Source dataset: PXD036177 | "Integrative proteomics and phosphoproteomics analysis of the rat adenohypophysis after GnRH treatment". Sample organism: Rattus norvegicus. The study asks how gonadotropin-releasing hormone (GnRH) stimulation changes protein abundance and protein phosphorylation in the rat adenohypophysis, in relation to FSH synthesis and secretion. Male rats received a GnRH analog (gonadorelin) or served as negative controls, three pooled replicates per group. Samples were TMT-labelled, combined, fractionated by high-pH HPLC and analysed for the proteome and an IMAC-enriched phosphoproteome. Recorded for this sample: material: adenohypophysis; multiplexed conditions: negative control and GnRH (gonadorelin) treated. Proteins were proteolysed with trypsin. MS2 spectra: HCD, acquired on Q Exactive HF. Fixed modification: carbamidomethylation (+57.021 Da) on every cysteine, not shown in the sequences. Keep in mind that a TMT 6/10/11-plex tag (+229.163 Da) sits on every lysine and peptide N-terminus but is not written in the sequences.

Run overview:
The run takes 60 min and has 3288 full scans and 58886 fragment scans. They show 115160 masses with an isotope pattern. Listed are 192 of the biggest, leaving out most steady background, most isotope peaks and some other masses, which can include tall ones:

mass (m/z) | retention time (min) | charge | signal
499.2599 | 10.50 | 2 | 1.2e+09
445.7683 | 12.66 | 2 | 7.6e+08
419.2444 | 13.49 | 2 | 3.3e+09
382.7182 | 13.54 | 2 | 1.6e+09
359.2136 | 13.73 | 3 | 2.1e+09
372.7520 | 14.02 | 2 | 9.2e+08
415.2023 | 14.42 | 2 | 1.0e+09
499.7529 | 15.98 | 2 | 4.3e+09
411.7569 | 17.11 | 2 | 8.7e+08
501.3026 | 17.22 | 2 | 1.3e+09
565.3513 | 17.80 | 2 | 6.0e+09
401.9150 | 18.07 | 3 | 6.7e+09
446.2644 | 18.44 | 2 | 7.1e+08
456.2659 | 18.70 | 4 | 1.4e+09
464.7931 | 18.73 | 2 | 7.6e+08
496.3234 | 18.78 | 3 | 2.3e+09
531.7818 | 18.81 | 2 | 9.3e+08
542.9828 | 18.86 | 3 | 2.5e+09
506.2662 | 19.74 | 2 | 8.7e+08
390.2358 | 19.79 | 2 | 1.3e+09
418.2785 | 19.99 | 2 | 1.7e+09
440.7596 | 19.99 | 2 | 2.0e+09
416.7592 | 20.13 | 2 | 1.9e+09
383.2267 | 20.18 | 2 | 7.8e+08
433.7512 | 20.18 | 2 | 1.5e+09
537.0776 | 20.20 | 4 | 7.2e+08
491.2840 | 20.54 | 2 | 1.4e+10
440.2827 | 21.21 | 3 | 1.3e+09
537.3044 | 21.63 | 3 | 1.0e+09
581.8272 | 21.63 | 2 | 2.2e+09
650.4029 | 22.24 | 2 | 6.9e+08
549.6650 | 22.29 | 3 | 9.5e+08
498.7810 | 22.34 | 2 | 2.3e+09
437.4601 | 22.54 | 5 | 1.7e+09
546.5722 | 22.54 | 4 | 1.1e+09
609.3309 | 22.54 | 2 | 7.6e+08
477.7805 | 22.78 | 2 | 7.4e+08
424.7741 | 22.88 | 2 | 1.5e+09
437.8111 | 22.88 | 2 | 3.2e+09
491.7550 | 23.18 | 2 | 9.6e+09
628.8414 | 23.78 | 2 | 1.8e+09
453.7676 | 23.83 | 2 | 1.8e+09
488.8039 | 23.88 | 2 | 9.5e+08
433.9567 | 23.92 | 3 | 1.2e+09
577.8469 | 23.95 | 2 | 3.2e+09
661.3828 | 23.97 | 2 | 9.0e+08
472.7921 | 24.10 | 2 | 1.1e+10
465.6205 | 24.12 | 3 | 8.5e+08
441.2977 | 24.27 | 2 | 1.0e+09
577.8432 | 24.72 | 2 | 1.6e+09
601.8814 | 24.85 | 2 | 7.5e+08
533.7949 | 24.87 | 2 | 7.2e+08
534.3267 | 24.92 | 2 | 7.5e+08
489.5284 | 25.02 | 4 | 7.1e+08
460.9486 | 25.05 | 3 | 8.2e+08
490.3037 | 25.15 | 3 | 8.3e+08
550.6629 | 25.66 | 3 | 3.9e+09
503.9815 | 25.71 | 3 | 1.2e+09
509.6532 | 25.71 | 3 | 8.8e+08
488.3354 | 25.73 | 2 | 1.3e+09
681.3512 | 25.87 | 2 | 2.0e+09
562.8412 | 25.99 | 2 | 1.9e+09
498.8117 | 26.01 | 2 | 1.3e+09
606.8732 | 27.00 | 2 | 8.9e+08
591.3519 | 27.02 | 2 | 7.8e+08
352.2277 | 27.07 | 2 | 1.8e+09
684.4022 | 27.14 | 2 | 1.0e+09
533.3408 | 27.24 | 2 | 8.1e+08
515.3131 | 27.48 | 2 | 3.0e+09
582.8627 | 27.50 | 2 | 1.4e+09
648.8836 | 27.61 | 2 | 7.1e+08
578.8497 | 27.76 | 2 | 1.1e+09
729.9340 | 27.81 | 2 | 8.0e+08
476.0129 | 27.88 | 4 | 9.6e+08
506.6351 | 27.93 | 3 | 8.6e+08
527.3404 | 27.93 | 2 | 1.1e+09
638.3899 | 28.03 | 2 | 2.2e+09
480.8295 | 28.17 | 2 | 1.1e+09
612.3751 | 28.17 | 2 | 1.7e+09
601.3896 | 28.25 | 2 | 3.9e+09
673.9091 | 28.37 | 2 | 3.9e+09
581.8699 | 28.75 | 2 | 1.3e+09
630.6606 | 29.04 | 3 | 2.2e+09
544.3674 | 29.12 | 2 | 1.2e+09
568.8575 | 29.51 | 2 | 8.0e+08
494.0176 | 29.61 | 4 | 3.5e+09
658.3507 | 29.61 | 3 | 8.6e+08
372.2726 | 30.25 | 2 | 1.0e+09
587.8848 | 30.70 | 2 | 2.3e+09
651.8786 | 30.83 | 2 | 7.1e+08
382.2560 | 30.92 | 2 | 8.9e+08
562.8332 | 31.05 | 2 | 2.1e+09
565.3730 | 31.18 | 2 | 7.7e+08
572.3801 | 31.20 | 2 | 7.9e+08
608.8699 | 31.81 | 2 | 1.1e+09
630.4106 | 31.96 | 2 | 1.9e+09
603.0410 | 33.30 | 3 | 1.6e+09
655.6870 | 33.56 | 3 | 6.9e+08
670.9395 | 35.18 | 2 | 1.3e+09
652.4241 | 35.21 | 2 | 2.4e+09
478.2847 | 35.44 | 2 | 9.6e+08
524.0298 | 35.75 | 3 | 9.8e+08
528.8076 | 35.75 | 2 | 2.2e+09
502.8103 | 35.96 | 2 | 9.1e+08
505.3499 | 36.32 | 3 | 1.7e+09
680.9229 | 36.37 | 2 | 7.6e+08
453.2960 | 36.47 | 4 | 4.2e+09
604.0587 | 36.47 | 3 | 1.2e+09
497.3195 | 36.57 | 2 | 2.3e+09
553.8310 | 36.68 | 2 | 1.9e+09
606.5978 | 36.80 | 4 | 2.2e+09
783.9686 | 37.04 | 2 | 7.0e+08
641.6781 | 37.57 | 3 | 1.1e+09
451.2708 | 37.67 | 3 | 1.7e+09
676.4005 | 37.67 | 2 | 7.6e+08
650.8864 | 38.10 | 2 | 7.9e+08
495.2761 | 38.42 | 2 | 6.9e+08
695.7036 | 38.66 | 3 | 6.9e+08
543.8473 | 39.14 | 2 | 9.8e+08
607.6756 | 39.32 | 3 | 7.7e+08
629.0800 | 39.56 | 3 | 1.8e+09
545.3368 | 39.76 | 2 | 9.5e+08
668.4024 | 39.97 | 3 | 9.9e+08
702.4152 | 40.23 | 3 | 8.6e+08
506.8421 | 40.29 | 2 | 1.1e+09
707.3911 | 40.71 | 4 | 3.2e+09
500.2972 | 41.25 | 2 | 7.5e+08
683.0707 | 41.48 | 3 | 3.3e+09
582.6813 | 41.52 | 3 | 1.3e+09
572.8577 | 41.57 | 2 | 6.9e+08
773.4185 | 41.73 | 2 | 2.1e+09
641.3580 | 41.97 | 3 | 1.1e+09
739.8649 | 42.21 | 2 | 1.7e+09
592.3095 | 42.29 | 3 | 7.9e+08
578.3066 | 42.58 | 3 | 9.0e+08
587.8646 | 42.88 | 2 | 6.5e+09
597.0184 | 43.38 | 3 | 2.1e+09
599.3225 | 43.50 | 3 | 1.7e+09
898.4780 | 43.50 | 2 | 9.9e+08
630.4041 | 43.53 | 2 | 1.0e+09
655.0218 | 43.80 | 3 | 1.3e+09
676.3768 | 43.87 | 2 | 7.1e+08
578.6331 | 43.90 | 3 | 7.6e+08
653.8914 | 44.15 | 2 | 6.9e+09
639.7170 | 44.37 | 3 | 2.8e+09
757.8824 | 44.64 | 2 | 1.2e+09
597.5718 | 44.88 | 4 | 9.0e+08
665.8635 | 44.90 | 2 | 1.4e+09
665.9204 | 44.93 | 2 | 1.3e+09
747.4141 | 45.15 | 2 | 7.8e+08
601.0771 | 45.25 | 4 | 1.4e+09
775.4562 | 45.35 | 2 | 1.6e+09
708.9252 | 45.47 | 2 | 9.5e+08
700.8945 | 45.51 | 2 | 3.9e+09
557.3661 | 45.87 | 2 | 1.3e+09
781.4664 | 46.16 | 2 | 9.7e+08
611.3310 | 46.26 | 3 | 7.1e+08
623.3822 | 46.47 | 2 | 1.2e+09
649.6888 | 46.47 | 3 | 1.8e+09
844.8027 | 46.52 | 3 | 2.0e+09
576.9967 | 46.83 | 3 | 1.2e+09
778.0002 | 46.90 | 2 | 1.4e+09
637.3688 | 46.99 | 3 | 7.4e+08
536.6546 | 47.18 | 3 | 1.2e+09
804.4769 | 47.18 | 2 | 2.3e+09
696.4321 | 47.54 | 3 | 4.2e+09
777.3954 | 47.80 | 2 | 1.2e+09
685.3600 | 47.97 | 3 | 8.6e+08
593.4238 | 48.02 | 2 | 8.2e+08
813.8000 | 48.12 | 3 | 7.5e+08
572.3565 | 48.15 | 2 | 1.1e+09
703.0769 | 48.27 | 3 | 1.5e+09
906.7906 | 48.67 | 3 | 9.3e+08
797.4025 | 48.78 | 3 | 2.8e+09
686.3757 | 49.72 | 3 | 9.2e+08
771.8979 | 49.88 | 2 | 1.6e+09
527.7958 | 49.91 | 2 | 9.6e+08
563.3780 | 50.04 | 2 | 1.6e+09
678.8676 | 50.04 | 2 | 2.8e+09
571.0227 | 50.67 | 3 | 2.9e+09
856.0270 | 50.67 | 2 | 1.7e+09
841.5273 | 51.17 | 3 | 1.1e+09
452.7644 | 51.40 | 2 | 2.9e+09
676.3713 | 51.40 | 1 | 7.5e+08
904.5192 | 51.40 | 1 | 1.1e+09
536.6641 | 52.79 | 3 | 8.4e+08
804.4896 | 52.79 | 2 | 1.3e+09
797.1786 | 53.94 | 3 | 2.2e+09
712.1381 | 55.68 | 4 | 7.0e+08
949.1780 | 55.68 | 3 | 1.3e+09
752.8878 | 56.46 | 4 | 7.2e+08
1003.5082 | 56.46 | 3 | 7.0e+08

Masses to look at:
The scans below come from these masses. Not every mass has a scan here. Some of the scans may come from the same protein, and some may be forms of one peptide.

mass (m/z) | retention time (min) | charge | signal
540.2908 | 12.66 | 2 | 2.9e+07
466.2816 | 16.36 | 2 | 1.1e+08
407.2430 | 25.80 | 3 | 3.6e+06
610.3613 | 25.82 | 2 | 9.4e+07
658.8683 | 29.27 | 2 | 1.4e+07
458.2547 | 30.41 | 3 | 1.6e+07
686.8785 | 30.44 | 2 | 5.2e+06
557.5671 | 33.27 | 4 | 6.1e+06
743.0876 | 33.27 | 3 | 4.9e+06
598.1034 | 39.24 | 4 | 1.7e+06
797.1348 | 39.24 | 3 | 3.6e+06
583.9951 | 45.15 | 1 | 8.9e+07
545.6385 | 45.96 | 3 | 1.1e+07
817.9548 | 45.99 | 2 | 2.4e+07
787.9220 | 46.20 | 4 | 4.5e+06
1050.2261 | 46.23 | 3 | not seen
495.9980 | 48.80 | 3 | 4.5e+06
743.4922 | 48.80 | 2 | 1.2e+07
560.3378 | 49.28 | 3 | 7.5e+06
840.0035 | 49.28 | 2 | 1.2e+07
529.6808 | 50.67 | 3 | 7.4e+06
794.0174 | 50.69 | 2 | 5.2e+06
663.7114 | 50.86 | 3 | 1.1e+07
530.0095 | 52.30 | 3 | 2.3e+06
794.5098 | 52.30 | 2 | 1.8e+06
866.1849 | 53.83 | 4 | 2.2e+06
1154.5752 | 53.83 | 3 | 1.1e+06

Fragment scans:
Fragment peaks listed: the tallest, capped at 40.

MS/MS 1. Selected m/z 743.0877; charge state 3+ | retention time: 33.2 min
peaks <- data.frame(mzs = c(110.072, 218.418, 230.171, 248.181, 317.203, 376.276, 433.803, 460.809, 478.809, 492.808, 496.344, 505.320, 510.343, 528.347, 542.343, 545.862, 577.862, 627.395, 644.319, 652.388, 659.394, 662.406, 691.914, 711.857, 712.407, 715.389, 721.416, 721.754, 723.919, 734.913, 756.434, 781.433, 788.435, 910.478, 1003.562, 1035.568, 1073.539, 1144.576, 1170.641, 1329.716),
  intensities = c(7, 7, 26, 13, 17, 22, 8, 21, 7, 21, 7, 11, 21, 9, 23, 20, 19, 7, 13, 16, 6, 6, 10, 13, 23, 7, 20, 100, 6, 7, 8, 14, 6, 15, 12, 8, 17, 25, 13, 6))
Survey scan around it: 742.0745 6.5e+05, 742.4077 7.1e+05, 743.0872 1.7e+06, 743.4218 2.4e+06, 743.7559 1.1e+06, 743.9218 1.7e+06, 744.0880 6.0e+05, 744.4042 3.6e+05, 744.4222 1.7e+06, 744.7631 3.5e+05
Plausible peptides:
* KLM(+15.99)HVAYEEFEK	0.99
Source protein: Cytoplasmic dynein 1 heavy chain 1 (Dync1h1, P38650)
Annotated peaks:
110.072 → imm(H)
230.171 → tag ion
376.276 → y1
492.808 → b4^2+
505.320 → y2
542.343 → b5^2+
577.862 → b6^2+
652.388 → y3
659.394 → b7^2+
721.754 → prec-64^3+
723.919 → b8^2+
781.433 → y4
788.435 → b9^2+
910.478 → y5
1073.539 → y6
1144.576 → y7

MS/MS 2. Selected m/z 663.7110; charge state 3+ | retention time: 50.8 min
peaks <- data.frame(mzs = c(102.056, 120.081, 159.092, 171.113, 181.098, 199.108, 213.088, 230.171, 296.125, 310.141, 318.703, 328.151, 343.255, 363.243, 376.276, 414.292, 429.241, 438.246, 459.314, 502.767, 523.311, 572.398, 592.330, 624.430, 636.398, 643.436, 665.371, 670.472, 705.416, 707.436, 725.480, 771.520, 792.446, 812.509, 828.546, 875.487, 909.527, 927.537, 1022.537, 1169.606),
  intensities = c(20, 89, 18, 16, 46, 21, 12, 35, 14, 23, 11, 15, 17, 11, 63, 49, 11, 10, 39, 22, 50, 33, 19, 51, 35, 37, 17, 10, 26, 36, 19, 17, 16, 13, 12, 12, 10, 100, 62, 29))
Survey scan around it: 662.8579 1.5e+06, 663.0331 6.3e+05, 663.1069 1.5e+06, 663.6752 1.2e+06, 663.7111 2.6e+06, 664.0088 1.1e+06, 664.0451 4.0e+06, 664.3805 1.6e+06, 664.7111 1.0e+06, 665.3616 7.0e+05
Plausible peptides:
* FQSISTEFLALM(+15.99)K	0.99
Source protein: Cytoplasmic dynein 1 heavy chain 1 (Dync1h1, P38650)
Annotated peaks:
102.056 → imm(E)
120.081 → imm(F)
230.171 → tag ion
318.703 → y3^2+
376.276 → y1
459.314 → y2-64
523.311 → y2
572.398 → y3-64
592.330 → b3
636.398 → y3
643.436 → y4-64
705.416 → b4
707.436 → y4
792.446 → b5
875.487 → b6-18
1022.537 → b7
1169.606 → b8

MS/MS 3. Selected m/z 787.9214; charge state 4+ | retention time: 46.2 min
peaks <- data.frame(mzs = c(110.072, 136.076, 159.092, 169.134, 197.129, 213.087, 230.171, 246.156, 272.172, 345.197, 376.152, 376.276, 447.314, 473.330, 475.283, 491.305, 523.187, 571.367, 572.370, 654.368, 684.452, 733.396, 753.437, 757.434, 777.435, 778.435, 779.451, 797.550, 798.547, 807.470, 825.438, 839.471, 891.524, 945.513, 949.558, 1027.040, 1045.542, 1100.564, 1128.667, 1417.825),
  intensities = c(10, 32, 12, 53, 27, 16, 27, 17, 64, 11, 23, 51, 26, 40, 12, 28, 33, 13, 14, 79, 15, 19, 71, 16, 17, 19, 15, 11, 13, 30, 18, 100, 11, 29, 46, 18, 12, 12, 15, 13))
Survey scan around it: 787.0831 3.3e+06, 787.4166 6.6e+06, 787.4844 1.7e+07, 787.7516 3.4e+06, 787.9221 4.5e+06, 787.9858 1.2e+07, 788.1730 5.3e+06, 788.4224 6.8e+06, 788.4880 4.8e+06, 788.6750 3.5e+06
Plausible peptides:
* M(+15.99)DLEKPNYIVPDYM(+15.99)PVVYDK	0.90
Source protein: Cytoplasmic dynein 1 heavy chain 1 (Dync1h1, P38650)
Annotated peaks:
136.076 → imm(Y)
169.134 → VP-28 internal
197.129 → VP internal
213.087 → PD internal
230.171 → tag ion
246.156 → y2^2+
376.152 → PDY internal
376.276 → y1
475.283 → y6^2+
491.305 → y2
523.187 → PDYM(+15.99) internal
654.368 → y3
733.396 → b8^2+
753.437 → y4
839.471 → b10^2+
945.513 → b12^2+
949.558 → y6
1027.040 → b13^2+
1100.564 → b14^2+

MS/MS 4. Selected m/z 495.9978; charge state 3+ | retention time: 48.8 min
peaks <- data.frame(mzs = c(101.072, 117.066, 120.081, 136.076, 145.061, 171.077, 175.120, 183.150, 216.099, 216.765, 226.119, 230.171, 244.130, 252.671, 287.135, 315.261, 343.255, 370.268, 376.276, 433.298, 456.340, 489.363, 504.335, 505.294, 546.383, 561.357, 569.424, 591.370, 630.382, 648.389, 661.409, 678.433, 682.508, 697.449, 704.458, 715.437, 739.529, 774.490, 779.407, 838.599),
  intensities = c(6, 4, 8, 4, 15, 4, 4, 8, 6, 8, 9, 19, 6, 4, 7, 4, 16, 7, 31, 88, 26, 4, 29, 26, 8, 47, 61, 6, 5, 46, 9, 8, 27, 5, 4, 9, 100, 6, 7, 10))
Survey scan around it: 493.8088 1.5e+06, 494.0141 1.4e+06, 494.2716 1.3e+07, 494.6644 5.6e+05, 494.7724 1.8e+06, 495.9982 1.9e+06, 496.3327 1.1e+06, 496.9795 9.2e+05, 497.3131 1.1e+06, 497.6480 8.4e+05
Plausible peptides:
* LLLIGVSGAGK	0.99
Source protein: Cytoplasmic dynein 1 heavy chain 1 (Dync1h1, P38650)
Annotated peaks:
117.066 → SG-28 internal
145.061 → SG internal
216.099 → SGA internal
226.119 → GVS-18 internal
230.171 → tag ion
244.130 → GVS internal
252.671 → y3^2+
315.261 → a1
343.255 → b1
376.276 → y1
433.298 → y2
456.340 → b2
504.335 → y3
561.357 → y4
569.424 → b3
630.382 → y5-18
648.389 → y5
682.508 → b4
739.529 → b5
838.599 → b6

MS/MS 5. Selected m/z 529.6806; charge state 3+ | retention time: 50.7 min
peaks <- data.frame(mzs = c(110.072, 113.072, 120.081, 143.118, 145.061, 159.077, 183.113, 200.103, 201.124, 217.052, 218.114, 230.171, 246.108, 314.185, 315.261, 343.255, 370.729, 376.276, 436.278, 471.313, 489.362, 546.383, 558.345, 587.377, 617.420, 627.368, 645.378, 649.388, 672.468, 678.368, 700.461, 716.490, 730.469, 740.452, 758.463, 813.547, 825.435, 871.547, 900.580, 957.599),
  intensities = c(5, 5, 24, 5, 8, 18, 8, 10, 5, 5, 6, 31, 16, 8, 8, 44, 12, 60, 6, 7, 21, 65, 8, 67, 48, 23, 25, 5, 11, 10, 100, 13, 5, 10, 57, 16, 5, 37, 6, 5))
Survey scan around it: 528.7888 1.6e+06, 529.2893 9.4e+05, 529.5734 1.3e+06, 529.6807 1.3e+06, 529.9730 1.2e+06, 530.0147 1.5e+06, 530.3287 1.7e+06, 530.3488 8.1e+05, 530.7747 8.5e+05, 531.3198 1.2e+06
Plausible peptides:
* NTISLLVAGLK	0.99
Source protein: Cytoplasmic dynein 1 heavy chain 1 (Dync1h1, P38650)
Annotated peaks:
183.113 → IS-18 internal
201.124 → IS internal
230.171 → tag ion
376.276 → y1
489.362 → y2
546.383 → y3
558.345 → b3
617.420 → y4
627.368 → b4-18
645.378 → b4
716.490 → y5
730.469 → a5
740.452 → b5-18
758.463 → b5
871.547 → b6

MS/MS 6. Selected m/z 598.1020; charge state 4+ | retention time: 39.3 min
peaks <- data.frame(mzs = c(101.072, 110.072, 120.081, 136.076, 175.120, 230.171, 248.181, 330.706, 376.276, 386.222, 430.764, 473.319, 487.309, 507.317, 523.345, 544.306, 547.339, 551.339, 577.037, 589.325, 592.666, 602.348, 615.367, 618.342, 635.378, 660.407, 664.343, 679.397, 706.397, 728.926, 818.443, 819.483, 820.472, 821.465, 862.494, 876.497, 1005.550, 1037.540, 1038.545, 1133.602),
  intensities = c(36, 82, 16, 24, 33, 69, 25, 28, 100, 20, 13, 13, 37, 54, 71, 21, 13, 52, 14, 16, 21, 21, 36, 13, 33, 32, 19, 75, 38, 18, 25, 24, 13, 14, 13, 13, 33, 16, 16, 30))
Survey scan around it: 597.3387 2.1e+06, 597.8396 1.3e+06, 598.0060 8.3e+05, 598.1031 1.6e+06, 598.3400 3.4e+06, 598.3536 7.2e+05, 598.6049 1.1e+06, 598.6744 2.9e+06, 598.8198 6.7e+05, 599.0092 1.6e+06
Plausible peptides:
* KDSAIQQQVANLQMK	0.99
Source protein: Cytoplasmic dynein 1 heavy chain 1 (Dync1h1, P38650)
Annotated peaks:
101.072 → imm(Q)
230.171 → tag ion
376.276 → y1
430.764 → b4^2+
487.309 → b5^2+
507.317 → y2
551.339 → b6^2+
615.367 → b7^2+
618.342 → y3-17
635.378 → y3
679.397 → b8^2+
728.926 → b9^2+
821.465 → b11^2+
862.494 → y5

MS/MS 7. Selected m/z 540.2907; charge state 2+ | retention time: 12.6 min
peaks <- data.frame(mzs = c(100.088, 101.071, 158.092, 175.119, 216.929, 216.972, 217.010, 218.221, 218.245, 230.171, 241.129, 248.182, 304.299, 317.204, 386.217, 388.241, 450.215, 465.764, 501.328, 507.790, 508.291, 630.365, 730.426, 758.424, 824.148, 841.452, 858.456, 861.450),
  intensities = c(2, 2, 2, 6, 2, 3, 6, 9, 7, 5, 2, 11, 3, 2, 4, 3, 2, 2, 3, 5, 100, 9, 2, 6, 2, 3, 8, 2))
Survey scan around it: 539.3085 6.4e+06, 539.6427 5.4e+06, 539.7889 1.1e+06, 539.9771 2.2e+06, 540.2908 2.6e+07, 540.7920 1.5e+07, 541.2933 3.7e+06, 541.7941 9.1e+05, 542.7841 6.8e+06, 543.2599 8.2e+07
Plausible peptides:
* SALEQM(+15.99)R	0.99
Source protein: Cytoplasmic dynein 1 heavy chain 1 (Dync1h1, P38650)
Annotated peaks:
101.071 → imm(Q)
158.092 → y1-17
175.119 → y1
230.171 → tag ion
317.204 → b1
386.217 → y3-64
388.241 → b2
450.215 → y3
501.328 → b3
508.291 → prec-64^2+
630.365 → b4
758.424 → b5

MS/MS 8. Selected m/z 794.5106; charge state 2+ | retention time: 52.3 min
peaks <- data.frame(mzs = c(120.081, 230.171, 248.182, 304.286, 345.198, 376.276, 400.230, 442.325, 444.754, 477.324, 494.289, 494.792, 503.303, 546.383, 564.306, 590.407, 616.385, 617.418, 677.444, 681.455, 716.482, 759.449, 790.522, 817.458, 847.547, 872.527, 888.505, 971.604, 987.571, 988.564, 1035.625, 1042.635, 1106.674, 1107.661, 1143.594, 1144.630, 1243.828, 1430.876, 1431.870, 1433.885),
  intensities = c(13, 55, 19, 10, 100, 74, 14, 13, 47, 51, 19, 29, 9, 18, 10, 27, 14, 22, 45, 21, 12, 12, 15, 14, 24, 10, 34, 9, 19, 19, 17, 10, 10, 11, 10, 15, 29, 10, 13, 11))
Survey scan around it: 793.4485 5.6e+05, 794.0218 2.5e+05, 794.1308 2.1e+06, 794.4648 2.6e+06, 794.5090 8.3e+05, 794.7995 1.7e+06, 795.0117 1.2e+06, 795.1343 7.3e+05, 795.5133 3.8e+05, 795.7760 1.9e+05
Against scan 5, this peptide measures about 0.99 Da heavier. The peaks in common include scan 5's y1, y3, y4 and y5. Moved by the same mass: that scan's b5 to 759.449, b6 to 872.527.
Plausible peptides:
* N(+0.98)TISLLVAGLK	0.99
Source protein: Cytoplasmic dynein 1 heavy chain 1 (Dync1h1, P38650)
Annotated peaks:
230.171 → tag ion
345.198 → b1
376.276 → y1
546.383 → y3
617.418 → y4
716.482 → y5
759.449 → b5
872.527 → b6
971.604 → b7
1042.635 → b8
1243.828 → y10

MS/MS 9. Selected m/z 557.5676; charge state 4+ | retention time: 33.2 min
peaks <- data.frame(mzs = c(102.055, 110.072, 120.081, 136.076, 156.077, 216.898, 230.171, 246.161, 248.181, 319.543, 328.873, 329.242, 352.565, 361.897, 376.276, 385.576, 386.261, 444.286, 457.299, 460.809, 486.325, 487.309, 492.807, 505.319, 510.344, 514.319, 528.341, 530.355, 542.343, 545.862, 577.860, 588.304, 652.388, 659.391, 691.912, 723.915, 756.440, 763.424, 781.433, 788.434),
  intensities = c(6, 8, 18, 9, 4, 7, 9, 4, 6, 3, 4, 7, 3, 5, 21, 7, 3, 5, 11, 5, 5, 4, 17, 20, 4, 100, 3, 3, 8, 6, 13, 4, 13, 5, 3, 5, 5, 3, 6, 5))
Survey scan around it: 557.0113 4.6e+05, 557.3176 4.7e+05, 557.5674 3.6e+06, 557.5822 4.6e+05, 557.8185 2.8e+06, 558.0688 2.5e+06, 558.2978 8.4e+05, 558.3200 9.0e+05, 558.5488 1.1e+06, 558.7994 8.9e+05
The same neutral mass as scan 1, in a different charge state and at about the same time. Shared peaks include scan 1's b6^2+, b7^2+, b8^2+, b9^2+, y1, y2, y3 and y4.
Plausible peptides:
* KLM(+15.99)HVAYEEFEK	0.99
Source protein: Cytoplasmic dynein 1 heavy chain 1 (Dync1h1, P38650)
Annotated peaks:
102.055 → imm(E)
110.072 → imm(H)
120.081 → imm(F)
136.076 → imm(Y)
230.171 → tag ion
328.873 → b4^3+
361.897 → b5^3+
376.276 → y1
385.576 → b6^3+
487.309 → y2-18
492.807 → b4^2+
505.319 → y2
542.343 → b5^2+
577.860 → b6^2+
652.388 → y3
659.391 → b7^2+
723.915 → b8^2+
763.424 → y4-18
781.433 → y4
788.434 → b9^2+

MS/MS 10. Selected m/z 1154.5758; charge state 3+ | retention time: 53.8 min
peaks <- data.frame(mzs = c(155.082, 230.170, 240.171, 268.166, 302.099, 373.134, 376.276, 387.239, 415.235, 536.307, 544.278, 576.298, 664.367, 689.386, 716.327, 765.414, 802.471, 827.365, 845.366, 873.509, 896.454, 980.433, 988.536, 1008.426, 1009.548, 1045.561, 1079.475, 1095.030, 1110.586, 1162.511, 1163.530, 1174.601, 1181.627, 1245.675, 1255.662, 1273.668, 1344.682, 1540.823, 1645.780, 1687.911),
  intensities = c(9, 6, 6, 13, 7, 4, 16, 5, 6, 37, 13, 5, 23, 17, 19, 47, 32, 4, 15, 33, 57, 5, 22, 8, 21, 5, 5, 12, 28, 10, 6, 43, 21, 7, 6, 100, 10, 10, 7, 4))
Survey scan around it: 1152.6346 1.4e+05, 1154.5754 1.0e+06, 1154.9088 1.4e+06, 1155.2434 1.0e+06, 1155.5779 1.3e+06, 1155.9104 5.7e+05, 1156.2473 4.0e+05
Plausible peptides:
* MNTLLAN(+0.98)GEVPGLFEGDEYATLMTQCK	0.99
Source protein: Cytoplasmic dynein 1 heavy chain 1 (Dync1h1, P38650)
Annotated peaks:
155.082 → PG internal
230.170 → tag ion
268.166 → PGL internal
302.099 → N(+0.98)GE internal
373.134 → AN(+0.98)GE internal
376.276 → y1
415.235 → PGLF internal
536.307 → y2
544.278 → PGLFE internal
576.298 → b3
664.367 → y3
689.386 → b4
765.414 → y4
802.471 → b5
873.509 → b6
896.454 → y5
988.536 → b7
1009.548 → y6
1045.561 → b8
1095.030 → y17^2+
1110.586 → y7
1174.601 → b9
1181.627 → y8
1245.675 → a10
1255.662 → b10-18
1273.668 → b10
1344.682 → y9
1540.823 → b13
1645.780 → y12
1687.911 → b14

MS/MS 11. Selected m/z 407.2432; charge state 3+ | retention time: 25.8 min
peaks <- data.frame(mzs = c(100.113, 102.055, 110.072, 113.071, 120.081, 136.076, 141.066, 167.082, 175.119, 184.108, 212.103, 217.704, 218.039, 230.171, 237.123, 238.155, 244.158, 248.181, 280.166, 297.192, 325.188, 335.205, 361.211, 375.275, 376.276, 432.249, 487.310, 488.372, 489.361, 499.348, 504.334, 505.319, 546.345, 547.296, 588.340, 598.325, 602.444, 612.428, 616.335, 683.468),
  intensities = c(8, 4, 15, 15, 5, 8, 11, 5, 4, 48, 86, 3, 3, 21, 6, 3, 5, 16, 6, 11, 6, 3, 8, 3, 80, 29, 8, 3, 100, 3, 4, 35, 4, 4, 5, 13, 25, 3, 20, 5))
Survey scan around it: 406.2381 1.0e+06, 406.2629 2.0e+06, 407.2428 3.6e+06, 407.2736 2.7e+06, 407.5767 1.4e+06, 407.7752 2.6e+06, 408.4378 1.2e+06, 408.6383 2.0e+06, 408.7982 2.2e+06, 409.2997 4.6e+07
Plausible peptides:
* MAPSVEK	0.99
Source protein: Cytoplasmic dynein 1 heavy chain 1 (Dync1h1, P38650)
Annotated peaks:
102.055 → imm(E)
230.171 → tag ion
244.158 → y2-18^2+
361.211 → b1
376.276 → y1
432.249 → b2
487.310 → y2-18
505.319 → y2
588.340 → a4
598.325 → b4-18
616.335 → b4

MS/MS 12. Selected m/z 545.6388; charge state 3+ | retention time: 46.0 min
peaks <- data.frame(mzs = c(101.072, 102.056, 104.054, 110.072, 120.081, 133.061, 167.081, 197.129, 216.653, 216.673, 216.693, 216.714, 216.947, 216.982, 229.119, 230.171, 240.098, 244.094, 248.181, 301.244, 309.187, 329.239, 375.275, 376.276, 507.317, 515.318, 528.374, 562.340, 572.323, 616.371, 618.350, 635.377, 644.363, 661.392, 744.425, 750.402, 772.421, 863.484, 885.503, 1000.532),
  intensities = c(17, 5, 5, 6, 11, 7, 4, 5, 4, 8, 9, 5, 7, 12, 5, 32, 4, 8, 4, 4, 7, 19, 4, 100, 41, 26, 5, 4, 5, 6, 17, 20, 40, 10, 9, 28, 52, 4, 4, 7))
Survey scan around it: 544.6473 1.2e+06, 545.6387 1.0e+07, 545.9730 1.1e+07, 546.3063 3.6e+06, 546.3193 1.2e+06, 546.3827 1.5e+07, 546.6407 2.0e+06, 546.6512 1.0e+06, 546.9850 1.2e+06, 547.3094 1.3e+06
Plausible peptides:
* VWEQIDQMK	0.99
Source protein: Cytoplasmic dynein 1 heavy chain 1 (Dync1h1, P38650)
Annotated peaks:
101.072 → imm(Q)
102.056 → imm(E)
104.054 → imm(M)
229.119 → ID internal
230.171 → tag ion
244.094 → DQ internal
301.244 → a1
329.239 → b1
376.276 → y1
507.317 → y2
515.318 → b2
616.371 → a3
618.350 → y3-17
635.377 → y3
644.363 → b3
744.425 → a4
750.402 → y4
772.421 → b4
863.484 → y5
885.503 → b5
1000.532 → b6

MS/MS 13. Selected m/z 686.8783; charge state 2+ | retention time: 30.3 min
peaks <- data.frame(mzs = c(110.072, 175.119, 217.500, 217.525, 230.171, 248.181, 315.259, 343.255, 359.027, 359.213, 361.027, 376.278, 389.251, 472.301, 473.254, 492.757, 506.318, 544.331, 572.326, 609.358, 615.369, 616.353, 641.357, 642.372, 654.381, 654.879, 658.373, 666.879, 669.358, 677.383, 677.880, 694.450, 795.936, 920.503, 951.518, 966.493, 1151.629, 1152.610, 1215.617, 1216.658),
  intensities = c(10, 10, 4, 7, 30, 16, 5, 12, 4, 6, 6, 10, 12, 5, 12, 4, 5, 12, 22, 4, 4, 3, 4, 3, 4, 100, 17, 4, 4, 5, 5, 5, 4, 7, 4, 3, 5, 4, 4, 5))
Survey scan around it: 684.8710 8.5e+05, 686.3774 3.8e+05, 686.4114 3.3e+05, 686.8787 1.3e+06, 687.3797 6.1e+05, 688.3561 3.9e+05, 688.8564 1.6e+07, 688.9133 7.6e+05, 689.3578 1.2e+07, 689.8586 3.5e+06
Plausible peptides:
* LEHIM(+15.99)DLTR	0.98
Source protein: Cytoplasmic dynein 1 heavy chain 1 (Dync1h1, P38650)
Annotated peaks:
110.072 → imm(H)
175.119 → y1
230.171 → tag ion
315.259 → a1
343.255 → b1
389.251 → y3
472.301 → b2
492.757 → b6^2+
609.358 → b3
654.879 → prec-64^2+
920.503 → b6-64
966.493 → b6-18

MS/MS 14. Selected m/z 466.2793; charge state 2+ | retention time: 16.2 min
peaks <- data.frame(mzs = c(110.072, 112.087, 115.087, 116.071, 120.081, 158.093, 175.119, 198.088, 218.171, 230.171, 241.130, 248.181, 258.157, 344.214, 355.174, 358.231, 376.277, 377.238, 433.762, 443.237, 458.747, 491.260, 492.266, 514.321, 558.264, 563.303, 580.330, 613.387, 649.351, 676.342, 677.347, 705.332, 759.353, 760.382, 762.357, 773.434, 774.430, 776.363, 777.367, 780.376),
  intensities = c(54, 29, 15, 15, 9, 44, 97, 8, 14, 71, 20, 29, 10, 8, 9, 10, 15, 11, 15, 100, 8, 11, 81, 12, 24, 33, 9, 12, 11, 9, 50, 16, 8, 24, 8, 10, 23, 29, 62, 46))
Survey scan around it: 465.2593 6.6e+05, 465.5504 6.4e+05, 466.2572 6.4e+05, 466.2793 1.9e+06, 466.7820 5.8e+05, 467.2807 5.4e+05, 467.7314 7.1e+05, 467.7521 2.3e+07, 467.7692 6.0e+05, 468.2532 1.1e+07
Plausible peptides:
* NLGVSGR	0.65
* none of these	0.35
Source protein: Cytoplasmic dynein 1 heavy chain 1 (Dync1h1, P38650), if the peptide is right
Annotated peaks:
112.087 → imm(R-17)
158.093 → y1-17
175.119 → y1
230.171 → tag ion
344.214 → b1
514.321 → b3
613.387 → b4

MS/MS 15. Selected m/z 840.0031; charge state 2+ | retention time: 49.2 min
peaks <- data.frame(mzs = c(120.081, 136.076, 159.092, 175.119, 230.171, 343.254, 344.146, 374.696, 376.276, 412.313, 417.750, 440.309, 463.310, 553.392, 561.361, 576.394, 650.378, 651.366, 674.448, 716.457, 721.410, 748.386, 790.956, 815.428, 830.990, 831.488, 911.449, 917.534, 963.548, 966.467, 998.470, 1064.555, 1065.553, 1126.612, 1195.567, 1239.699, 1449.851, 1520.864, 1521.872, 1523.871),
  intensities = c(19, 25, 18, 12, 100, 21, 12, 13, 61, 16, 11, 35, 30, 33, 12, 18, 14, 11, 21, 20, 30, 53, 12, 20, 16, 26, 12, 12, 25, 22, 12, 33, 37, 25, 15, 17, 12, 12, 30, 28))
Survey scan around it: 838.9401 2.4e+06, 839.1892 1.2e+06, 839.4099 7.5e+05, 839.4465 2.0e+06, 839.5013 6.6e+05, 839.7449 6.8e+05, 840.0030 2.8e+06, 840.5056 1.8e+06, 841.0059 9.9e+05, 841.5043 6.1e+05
Plausible peptides:
* PILYSNWLSK	0.99
Source protein: Cytoplasmic dynein 1 heavy chain 1 (Dync1h1, P38650)
Annotated peaks:
136.076 → imm(Y)
159.092 → imm(W)
230.171 → tag ion
376.276 → y1
412.313 → a2
440.309 → b2
463.310 → y2
553.392 → b3
576.394 → y3
716.457 → b4
830.990 → prec-18^2+
831.488 → prec-17^2+
917.534 → b6
963.548 → y6
1126.612 → y7
1239.699 → y8

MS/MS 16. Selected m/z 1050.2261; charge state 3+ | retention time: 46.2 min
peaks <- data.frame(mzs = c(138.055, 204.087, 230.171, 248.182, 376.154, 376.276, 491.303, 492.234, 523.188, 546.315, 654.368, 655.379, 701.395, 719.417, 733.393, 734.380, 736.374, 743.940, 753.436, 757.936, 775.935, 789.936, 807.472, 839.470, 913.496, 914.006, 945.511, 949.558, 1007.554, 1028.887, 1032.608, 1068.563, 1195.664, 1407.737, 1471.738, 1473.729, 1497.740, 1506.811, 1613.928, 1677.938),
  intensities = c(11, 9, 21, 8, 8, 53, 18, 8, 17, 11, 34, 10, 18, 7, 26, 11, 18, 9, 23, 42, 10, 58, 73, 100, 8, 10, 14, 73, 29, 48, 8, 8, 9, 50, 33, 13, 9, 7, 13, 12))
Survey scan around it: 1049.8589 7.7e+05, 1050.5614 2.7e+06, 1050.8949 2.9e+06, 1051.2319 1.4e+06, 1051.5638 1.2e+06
The same neutral mass as scan 3, at another charge and at about the same time. The peaks in common include that scan's b8^2+, b10^2+, b12^2+, y1, y2, y3, y4 and y6.
Plausible peptides:
* M(+15.99)DLEKPNYIVPDYM(+15.99)PVVYDK	0.99
Source protein: Cytoplasmic dynein 1 heavy chain 1 (Dync1h1, P38650)
Annotated peaks:
230.171 → tag ion
376.154 → PDY internal
376.276 → y1
491.303 → y2
492.234 → b2
523.188 → PDYM(+15.99) internal
546.315 → b5^2+
654.368 → y3
733.393 → b8^2+
736.374 → y10^2+
753.436 → y4
789.936 → b9^2+
839.470 → b10^2+
945.511 → b12^2+
949.558 → y6
1028.887 → prec-64^3+
1195.664 → y8-64
1407.737 → y10-64
1471.738 → y10
1506.811 → y11-64
1613.928 → b10-64
1677.938 → b10

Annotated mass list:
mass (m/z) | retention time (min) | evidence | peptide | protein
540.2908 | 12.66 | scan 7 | SALEQM(+15.99)R | Dync1h1
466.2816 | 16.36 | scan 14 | NLGVSGR (uncertain) | Dync1h1, if the peptide is right
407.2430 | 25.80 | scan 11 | MAPSVEK | Dync1h1
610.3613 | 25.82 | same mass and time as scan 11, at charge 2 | MAPSVEK | Dync1h1
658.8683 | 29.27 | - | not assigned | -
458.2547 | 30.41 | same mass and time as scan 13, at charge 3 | LEHIM(+15.99)DLTR | Dync1h1
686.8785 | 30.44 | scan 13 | LEHIM(+15.99)DLTR | Dync1h1
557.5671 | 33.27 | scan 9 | KLM(+15.99)HVAYEEFEK | Dync1h1
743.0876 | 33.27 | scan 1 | KLM(+15.99)HVAYEEFEK | Dync1h1
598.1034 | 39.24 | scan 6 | KDSAIQQQVANLQMK | Dync1h1
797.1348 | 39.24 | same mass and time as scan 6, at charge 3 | KDSAIQQQVANLQMK | Dync1h1
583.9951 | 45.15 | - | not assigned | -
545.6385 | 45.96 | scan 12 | VWEQIDQMK | Dync1h1
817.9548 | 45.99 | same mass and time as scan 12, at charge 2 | VWEQIDQMK | Dync1h1
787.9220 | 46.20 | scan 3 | M(+15.99)DLEKPNYIVPDYM(+15.99)PVVYDK | Dync1h1
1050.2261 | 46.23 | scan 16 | M(+15.99)DLEKPNYIVPDYM(+15.99)PVVYDK | Dync1h1
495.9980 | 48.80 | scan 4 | LLLIGVSGAGK | Dync1h1
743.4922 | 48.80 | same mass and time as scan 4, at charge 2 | LLLIGVSGAGK | Dync1h1
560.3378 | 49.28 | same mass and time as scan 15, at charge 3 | PILYSNWLSK | Dync1h1
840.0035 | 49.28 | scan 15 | PILYSNWLSK | Dync1h1
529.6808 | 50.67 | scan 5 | NTISLLVAGLK | Dync1h1
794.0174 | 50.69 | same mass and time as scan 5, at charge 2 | NTISLLVAGLK | Dync1h1
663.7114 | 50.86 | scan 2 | FQSISTEFLALM(+15.99)K | Dync1h1
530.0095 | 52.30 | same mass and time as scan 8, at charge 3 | N(+0.98)TISLLVAGLK | Dync1h1
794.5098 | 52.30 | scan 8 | N(+0.98)TISLLVAGLK | Dync1h1
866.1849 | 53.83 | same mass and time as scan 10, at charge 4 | MNTLLAN(+0.98)GEVPGLFEGDEYATLMTQCK | Dync1h1
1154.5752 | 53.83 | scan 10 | MNTLLAN(+0.98)GEVPGLFEGDEYATLMTQCK | Dync1h1

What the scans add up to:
- Scans 1, 2, 3, 4, 5, 6, 7, 8, 9, 10, 11, 12, 13, 15 and 16: 12 peptides of Cytoplasmic dynein 1 heavy chain 1 (Dync1h1, P38650). These scans cover residues 58-64, 176-182, 398-409, 797-807, 1226-1240, 1337-1345, 1566-1578, 2441-2449, 2868-2877, 2931-2941, 3006-3032 and 3111-3130 of its 4644 residues. Scan 14 may belong here too.